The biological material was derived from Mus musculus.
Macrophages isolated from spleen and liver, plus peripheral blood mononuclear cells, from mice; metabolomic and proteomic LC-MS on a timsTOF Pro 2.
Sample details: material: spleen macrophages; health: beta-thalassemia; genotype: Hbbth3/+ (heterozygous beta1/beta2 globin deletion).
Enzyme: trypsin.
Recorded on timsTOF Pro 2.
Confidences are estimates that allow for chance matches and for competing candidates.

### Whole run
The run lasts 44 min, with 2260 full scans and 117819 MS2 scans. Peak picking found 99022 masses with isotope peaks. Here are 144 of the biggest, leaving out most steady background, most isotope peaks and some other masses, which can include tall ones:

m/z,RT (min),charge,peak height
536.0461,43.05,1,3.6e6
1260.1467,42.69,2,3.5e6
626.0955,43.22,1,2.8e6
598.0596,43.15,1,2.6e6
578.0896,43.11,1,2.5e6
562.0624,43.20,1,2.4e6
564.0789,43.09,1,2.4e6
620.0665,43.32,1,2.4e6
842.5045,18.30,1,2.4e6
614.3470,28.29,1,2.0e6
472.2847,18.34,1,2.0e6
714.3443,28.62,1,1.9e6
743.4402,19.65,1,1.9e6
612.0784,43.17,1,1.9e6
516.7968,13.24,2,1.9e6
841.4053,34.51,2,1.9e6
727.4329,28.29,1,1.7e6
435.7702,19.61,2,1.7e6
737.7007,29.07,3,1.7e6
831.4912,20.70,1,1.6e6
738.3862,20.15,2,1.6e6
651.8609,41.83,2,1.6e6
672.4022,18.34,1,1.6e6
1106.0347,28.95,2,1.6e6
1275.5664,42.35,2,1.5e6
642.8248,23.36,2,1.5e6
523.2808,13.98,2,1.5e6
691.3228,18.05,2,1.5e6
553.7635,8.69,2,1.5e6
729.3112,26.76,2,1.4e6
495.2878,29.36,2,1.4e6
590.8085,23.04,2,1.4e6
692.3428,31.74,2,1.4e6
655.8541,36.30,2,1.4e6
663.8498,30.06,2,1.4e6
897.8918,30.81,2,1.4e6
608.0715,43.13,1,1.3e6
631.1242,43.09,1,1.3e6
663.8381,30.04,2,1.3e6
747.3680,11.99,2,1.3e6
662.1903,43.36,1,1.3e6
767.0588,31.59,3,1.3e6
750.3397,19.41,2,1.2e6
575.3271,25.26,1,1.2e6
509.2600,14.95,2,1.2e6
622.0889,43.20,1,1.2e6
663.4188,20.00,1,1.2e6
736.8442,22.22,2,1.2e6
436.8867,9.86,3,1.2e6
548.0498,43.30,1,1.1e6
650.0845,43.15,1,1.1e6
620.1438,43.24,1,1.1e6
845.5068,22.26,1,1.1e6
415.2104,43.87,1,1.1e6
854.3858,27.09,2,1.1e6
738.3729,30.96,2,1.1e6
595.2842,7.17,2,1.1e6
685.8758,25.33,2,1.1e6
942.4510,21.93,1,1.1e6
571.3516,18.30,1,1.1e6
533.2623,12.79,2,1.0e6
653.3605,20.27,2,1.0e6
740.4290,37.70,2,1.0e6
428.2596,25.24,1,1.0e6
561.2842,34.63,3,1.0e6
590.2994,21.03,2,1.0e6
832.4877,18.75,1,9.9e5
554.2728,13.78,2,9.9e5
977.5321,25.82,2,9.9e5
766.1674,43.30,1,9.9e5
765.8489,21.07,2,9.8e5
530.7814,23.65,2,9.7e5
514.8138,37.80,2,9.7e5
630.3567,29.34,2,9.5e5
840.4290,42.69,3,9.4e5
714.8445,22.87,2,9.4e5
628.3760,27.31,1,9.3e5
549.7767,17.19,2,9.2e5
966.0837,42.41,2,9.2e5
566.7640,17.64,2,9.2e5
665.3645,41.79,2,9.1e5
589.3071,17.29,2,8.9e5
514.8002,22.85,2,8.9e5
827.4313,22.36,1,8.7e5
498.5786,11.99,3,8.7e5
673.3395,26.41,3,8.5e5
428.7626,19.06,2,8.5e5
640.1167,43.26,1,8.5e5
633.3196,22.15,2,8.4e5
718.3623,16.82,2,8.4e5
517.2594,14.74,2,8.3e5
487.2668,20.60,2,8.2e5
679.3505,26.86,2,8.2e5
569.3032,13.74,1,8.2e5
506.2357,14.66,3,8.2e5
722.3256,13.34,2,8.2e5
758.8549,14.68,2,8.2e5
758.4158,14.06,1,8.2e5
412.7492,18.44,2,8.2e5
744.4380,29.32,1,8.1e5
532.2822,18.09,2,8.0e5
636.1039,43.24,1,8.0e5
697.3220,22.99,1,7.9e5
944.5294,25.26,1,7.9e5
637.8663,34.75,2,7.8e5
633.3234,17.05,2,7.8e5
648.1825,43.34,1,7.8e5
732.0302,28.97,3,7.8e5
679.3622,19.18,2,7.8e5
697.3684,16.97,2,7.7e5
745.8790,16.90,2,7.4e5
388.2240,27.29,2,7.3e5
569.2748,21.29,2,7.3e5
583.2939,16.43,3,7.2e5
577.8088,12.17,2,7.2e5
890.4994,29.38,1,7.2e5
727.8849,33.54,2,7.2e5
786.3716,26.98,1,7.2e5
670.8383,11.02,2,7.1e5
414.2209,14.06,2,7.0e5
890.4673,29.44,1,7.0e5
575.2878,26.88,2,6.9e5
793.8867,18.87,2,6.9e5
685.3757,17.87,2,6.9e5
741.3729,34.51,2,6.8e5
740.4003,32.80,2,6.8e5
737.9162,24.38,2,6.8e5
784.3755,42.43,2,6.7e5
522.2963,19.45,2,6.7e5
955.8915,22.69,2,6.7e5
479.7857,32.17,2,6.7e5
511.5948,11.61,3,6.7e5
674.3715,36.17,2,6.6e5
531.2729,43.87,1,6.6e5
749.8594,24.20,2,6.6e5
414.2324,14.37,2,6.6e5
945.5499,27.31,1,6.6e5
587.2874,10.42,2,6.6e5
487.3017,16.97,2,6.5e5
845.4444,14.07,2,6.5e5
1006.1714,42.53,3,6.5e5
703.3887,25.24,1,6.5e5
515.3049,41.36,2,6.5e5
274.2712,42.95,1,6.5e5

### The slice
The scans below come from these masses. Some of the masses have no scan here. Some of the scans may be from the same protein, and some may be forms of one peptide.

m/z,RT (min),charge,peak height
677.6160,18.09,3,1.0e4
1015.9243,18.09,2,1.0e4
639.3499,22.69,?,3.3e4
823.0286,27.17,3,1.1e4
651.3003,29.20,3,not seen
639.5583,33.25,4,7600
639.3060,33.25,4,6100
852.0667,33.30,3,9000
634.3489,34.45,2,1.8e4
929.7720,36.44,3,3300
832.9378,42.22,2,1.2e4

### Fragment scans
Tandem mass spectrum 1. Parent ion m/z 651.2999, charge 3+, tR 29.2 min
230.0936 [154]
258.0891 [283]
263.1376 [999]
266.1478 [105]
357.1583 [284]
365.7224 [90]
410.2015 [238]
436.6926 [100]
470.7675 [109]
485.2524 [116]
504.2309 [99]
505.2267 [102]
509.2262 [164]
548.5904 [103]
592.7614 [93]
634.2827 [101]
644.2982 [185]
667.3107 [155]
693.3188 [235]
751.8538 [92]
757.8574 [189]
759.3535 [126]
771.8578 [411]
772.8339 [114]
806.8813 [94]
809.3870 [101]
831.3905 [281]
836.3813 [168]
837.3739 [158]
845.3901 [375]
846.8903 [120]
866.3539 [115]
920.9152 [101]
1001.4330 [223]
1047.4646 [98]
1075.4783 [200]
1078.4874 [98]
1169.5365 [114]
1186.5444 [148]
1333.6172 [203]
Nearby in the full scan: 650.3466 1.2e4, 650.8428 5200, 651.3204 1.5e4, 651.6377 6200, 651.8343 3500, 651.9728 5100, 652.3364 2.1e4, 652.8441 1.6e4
Labelled peaks:
y2 +PF	263.1376
y3 +F	410.2015
b5	644.2982
b8++ +GNG	436.6926
b9 +E	1001.4330
b11 +GK	1186.5444
b14++ +PC(cam)V	771.8578
b15++ +F	845.3901
b11-NH3	1169.5365
b15-H2O++	836.3813
internal-PC(cam)-CO	230.0936
internal-PC(cam)	258.0891
internal-PC(cam)V	357.1583
internal-KPC(cam)V	485.2524
Match: LYTEHGNGEGKPC(cam)VFPF [fairly high]

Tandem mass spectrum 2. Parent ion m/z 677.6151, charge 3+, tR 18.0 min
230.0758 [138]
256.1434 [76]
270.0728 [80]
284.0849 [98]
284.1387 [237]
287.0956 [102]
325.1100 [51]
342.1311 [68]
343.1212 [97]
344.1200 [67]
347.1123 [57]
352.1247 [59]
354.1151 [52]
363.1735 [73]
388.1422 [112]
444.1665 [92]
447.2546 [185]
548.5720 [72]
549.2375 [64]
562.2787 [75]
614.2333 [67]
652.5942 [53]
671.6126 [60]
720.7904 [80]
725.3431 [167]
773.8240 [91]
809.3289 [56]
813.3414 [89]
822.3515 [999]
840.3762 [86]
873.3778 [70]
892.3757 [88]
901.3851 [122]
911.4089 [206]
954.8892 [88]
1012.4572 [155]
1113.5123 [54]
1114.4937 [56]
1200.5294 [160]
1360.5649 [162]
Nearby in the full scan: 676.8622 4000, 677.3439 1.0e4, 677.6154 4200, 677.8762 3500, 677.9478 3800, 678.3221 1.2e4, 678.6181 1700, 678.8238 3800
Labelled peaks:
y4	447.2546
y5 +D	562.2787
y6 +Y	725.3431
y6++	363.1735
y7 +D	840.3762
y8 +A	911.4089
y9 +T	1012.4572
y10 +T	1113.5123
y11 +S	1200.5294
y12 +C(cam)	1360.5649
y13++ +W	773.8240
y14++ +P	822.3515
y16++ +GT	901.3851
b2 +ND	230.0758
b3 +G	287.0956
b4 +T	388.1422
y14-H2O++	813.3414
y16-H2O++	892.3757
b3-NH3	270.0728
parent-H2O+++	671.6126
internal-PW-CO	256.1434
internal-PW	284.1387
internal-PWC(cam)	444.1665
Match: NDGTPWC(cam)STTADYDKDGK [high]

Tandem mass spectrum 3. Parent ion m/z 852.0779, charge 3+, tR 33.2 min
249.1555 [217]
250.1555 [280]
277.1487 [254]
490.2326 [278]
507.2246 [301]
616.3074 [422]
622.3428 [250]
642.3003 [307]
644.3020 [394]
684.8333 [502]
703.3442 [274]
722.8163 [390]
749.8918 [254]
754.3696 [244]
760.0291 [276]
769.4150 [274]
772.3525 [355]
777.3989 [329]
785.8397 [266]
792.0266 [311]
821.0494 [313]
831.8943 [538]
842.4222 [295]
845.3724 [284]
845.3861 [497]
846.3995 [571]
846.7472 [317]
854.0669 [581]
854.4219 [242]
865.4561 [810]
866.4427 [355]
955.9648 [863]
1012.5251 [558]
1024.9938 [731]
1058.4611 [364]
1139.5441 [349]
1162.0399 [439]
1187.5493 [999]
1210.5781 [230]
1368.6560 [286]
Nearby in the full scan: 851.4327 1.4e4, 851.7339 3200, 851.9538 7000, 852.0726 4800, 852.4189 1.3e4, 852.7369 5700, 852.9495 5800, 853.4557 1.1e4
Compared with scan 1, the neutral mass is about 602.33 Da heavier. Recurring here: scan 1's b5 and b15++. Shifted by that mass: scan 1's y2 to 865.4561 (y7 here), y3 to 1012.5251 (y8 here).
Labelled peaks:
y7	865.4561
y8 +F	1012.5251
y11 +PC(cam)V	1368.6560
y11++	684.8333
y13++ +GK	777.3989
y17++	955.9648
y20++ +TEH	1139.5441
y20+++	760.0291
b5	644.3020
b10	1058.4611
b12++ +KP	642.3003
b15++ +C(cam)VF	845.3861
b20++	1162.0399
y4-H2O	490.2326
a2	249.1555
a5	616.3074
parent-NH3+++	846.3995
Match: LYTEHGNGEGKPC(cam)VFPFIFEGR [fairly high]

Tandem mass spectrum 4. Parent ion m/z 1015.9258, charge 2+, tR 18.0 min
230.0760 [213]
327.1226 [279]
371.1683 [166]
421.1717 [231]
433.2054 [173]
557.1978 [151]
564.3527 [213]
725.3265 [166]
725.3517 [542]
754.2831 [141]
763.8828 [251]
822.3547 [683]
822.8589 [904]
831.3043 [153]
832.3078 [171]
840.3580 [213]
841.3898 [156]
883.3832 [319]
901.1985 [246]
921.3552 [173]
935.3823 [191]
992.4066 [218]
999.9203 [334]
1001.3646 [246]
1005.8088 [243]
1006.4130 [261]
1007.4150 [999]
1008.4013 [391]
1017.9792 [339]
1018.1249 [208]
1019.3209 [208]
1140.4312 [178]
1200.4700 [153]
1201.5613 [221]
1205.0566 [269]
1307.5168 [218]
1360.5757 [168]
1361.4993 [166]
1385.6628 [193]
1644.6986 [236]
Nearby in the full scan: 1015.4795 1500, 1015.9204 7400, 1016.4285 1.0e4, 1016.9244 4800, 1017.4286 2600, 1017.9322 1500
The same neutral mass as scan 2, in a different charge state and at about the same time. Shared peaks include scan 2's b2, y6, y7, y12 and y14++.
Labelled peaks:
y6	725.3517
y7 +D	840.3580
y12	1360.5757
y14++ +PW	822.3547
b2 +ND	230.0760
b7	831.3043
b9-H2O	1001.3646
parent-NH3++	1007.4150
y14++ isotope	822.8589
Match: NDGTPWC(cam)STTADYDKDGK [fairly high]

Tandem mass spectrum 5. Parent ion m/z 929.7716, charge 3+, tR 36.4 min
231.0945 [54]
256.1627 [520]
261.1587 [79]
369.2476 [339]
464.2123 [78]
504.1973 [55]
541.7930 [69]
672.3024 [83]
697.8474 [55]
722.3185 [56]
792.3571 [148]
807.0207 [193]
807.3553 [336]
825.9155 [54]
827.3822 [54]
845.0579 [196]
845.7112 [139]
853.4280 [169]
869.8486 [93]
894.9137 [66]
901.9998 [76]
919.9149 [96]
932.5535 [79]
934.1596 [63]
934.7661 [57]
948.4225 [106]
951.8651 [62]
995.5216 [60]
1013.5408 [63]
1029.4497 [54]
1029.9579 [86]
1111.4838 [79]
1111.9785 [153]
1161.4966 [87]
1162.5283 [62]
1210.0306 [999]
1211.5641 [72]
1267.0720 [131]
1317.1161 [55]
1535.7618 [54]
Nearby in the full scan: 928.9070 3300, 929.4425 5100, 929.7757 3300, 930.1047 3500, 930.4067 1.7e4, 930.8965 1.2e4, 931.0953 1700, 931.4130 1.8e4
Labelled peaks:
y7	853.4280
y18++	1029.4497
y20++ +TY	1161.4966
y21++ +P	1210.0306
b3 +GVV	256.1627
b4 +I	369.2476
y18++ isotope	1029.9579
Match: GVVIPTYYGNSNGAPC(cam)HFPFTFEGR [low]

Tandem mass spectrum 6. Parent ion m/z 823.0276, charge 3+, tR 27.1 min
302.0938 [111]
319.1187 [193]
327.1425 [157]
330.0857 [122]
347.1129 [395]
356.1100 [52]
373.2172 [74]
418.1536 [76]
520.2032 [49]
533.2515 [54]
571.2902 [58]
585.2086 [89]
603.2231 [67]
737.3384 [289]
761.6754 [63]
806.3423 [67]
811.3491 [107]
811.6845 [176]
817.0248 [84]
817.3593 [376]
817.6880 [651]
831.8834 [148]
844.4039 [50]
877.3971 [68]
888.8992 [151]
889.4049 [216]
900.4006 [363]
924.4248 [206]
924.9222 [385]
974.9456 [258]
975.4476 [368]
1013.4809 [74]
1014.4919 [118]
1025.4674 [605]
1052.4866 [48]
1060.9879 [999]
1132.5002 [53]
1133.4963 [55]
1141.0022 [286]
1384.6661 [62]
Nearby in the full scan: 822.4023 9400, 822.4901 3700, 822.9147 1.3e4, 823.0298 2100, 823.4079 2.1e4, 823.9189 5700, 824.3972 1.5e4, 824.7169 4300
Labelled peaks:
y3 +PTR	373.2172
y4 +C(cam)	533.2515
y6 +GF	737.3384
y7 +Y	900.4006
y8 +L	1013.4809
y9++ +K	571.2902
y11 +QD	1384.6661
y13++ +YD	831.8834
y14++ +N	888.8992
y15++ +A	924.4248
y16++ +T	974.9456
y17++ +T	1025.4674
y18++ +A	1060.9879
y19++ +C(cam)	1141.0022
b2 +WC(cam)	347.1129
b3 +A	418.1536
y18-NH3++	1052.4866
y19-NH3++	1132.5002
a2	319.1187
parent-H2O+++	817.0248
parent-NH3+++	817.3593
parent-NH3+++ isotope	817.6880
y14++ isotope	889.4049
y15++ isotope	924.9222
y16++ isotope	975.4476
Match: WC(cam)ATTANYDQDKLYGFC(cam)PTR [high]

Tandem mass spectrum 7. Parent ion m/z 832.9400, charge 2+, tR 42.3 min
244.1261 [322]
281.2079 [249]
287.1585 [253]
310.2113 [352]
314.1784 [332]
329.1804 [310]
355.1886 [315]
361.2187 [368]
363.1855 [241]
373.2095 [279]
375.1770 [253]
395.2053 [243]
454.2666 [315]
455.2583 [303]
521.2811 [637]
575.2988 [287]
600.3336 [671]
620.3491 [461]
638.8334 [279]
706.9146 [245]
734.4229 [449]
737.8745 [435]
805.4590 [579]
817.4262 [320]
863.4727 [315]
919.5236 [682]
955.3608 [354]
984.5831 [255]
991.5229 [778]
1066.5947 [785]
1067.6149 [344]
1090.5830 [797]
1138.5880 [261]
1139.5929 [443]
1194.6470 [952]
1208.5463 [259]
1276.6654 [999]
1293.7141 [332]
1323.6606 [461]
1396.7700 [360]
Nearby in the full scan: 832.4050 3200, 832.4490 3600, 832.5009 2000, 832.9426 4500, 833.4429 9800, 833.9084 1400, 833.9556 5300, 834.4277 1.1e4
Labelled peaks:
y6	734.4229
y7 +A	805.4590
y10 +GEV	1090.5830
y11 +W	1276.6654
y11++	638.8334
b5	575.2988
y5-NH3	620.3491
Match: AFAVWGEVAPLTFTR [fairly high]
Further peaks fit a co-eluting peptide: SALTVQFVQGIFVEK, 2+, precursor 833.46. Ions: b4 373.2095, b6 600.3336, y8 919.5236, y9 1066.5947, y10 1194.6470, y11 1293.7141

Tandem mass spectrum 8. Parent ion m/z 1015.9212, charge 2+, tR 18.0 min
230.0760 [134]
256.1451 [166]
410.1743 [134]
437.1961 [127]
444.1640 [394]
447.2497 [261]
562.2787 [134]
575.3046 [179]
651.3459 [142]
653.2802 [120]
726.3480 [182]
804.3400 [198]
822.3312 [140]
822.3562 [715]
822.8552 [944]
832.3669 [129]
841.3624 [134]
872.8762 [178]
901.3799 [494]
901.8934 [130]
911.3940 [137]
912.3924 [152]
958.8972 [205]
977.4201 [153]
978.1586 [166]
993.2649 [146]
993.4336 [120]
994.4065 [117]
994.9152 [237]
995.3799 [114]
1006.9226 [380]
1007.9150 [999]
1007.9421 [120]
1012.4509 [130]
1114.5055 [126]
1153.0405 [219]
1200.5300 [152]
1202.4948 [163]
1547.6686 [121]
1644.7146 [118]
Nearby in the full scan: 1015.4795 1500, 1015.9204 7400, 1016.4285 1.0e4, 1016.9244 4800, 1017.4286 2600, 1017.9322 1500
Same neutral mass as scan 2, in a different charge state and at about the same time. The peaks in common include scan 2's b2, y4, y5, y8, y9, y11, y14++ and y16++.
Labelled peaks:
y4	447.2497
y5 +D	562.2787
y8 +ADY	911.3940
y9 +T	1012.4509
y11 +ST	1200.5300
y14++ +PWC(cam)	822.3562
y15++ +T	872.8762
y16++ +G	901.3799
y17++ +D	958.8972
b2 +ND	230.0760
parent-H2O++	1006.9226
internal-PWC(cam)	444.1640
y14++ isotope	822.8552
y8 isotope	912.3924
Match: NDGTPWC(cam)STTADYDKDGK [high]

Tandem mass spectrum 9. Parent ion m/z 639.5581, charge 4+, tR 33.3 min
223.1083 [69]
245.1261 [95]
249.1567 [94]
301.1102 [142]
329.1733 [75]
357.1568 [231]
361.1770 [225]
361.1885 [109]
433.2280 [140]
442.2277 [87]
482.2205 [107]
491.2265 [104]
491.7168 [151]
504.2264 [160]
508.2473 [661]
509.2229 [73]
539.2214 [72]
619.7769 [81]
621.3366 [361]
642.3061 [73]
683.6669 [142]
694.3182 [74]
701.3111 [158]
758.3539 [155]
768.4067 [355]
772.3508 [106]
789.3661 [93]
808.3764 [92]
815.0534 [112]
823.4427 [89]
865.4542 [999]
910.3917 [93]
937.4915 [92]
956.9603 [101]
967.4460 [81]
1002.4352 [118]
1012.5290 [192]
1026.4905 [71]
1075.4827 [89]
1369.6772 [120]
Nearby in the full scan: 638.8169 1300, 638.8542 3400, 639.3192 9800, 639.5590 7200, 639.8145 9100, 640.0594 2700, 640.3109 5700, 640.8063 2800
Labelled peaks:
y3 +EGR	361.1885
y4 +F	508.2473
y5 +I	621.3366
y6 +F	768.4067
y7 +P	865.4542
y7++	433.2280
y8 +F	1012.5290
y18+++	683.6669
b9	1002.4352
b14++	772.3508
y4-NH3	491.2265
a2	249.1567
internal-PC(cam)VF	504.2264
Match: LYTEHGN(deam)GEGKPC(cam)VFPFIFEGR [low]; else LYTEHGNGEGKPC(cam)VFPFIFEGR at M+1 [very low]
A deamidated peptide is hard to tell from a heavier isotope of the unmodified one.

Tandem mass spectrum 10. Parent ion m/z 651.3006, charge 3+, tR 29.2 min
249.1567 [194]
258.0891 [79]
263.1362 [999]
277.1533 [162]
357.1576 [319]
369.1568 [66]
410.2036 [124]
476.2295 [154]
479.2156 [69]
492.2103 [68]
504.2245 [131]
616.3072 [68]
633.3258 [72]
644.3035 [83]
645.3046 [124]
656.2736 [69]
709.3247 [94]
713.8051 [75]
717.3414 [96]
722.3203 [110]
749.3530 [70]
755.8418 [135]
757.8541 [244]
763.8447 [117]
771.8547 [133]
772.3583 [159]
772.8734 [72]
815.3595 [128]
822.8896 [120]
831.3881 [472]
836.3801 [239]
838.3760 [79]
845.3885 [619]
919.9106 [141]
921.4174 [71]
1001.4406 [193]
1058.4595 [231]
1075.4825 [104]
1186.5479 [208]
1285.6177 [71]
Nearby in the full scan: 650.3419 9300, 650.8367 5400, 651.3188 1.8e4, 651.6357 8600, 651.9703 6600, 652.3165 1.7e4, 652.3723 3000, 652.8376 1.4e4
The same precursor as scan 1 and at about the same time. Shared peaks include scan 1's b5, b9, b11, b14++, b15++, y2 and y3.
Labelled peaks:
y2 +PF	263.1362
y3 +F	410.2036
y15++	838.3760
y16++ +Y	919.9106
b2 +LY	277.1533
b5 +TEH	644.3035
b7 +GN	815.3595
b9 +GE	1001.4406
b10 +G	1058.4595
b11 +K	1186.5479
b13++ +PC(cam)	722.3203
b14++ +V	771.8547
b15++ +F	845.3885
b9-H2O++	492.2103
b13-NH3++	713.8051
b15-H2O++	836.3801
a2	249.1567
a5	616.3072
parent-H2O+++	645.3046
internal-PC(cam)	258.0891
internal-PC(cam)V	357.1576
internal-PC(cam)VF	504.2245
b14++ isotope	772.3583
Match: LYTEHGNGEGKPC(cam)VFPF [high]

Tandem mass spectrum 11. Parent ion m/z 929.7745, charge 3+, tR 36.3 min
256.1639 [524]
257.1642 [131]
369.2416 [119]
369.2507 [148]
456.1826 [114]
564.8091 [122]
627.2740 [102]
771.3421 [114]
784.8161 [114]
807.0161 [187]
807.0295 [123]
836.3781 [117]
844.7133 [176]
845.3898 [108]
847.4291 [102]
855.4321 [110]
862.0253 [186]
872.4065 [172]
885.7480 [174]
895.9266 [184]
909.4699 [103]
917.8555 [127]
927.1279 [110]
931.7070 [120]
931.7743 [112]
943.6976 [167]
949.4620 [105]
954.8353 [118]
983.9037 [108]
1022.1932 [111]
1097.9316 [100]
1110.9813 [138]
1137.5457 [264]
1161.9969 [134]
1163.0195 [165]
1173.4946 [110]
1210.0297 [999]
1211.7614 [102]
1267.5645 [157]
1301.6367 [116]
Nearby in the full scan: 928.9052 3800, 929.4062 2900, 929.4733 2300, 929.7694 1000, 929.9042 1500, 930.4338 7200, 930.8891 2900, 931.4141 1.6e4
Labelled peaks:
y9	1137.5457
y19++	1110.9813
y21++ +PT	1210.0297
y22+++ +I	844.7133
b3 +GVV	256.1639
b4 +I	369.2507
Match: GVVIPTYYGNSNGAPC(cam)HFPFTFEGR [low]

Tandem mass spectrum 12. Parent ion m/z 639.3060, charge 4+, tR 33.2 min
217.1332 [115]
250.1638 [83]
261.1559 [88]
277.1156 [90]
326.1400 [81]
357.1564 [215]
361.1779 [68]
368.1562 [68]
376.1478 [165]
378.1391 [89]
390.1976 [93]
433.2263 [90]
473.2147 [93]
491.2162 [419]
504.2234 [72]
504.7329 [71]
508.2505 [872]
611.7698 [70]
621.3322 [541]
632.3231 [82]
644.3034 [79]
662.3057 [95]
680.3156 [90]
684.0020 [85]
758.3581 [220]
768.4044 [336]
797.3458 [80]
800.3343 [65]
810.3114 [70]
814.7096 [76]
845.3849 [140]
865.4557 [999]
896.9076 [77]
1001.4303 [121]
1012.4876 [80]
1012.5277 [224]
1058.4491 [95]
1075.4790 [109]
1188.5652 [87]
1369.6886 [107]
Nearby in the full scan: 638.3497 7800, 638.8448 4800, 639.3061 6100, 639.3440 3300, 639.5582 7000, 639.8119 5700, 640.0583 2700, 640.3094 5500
The same neutral mass as scan 3, in a different charge state and at about the same time. The peaks in common include scan 3's b5, b10, b15++, y7 and y8.
Labelled peaks:
y3 +EGR	361.1779
y4 +F	508.2505
y5 +I	621.3322
y6 +F	768.4044
y7 +P	865.4557
y7++	433.2263
y8 +F	1012.5277
b5	644.3034
b9	1001.4303
b10 +G	1058.4491
b15++	845.3849
y4-NH3	491.2162
b7-H2O	797.3458
internal-FE	277.1156
internal-PC(cam)V	357.1564
internal-TEH	368.1562
internal-PC(cam)VF	504.2234
Match: LYTEHGNGEGKPC(cam)VFPFIFEGR [fairly high]

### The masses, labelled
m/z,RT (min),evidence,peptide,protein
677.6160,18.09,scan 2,NDGTPWC(cam)STTADYDKDGK,Mmp9
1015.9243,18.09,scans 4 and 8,NDGTPWC(cam)STTADYDKDGK,Mmp9
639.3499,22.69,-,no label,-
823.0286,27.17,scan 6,WC(cam)ATTANYDQDKLYGFC(cam)PTR,Mmp9
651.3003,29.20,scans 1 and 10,LYTEHGNGEGKPC(cam)VFPF,Mmp9
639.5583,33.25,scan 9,LYTEHGN(deam)GEGKPC(cam)VFPFIFEGR (only a guess),"Mmp9, if the peptide is right"
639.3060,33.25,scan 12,LYTEHGNGEGKPC(cam)VFPFIFEGR,Mmp9
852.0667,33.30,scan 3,LYTEHGNGEGKPC(cam)VFPFIFEGR,Mmp9
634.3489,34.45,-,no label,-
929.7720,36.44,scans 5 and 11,GVVIPTYYGNSNGAPC(cam)HFPFTFEGR (uncertain),"Mmp9, if the peptide is right"
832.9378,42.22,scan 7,AFAVWGEVAPLTFTR,Mmp9

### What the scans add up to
- Scans 1, 2, 3, 4, 6, 7, 8, 10 and 12: 5 peptides of Matrix metalloproteinase-9 (Mmp9, P41245). These scans cover residues 144-158, 250-267, 276-297 and 313-332 of its 730 residues. Scans 5, 9 and 11 may belong here too.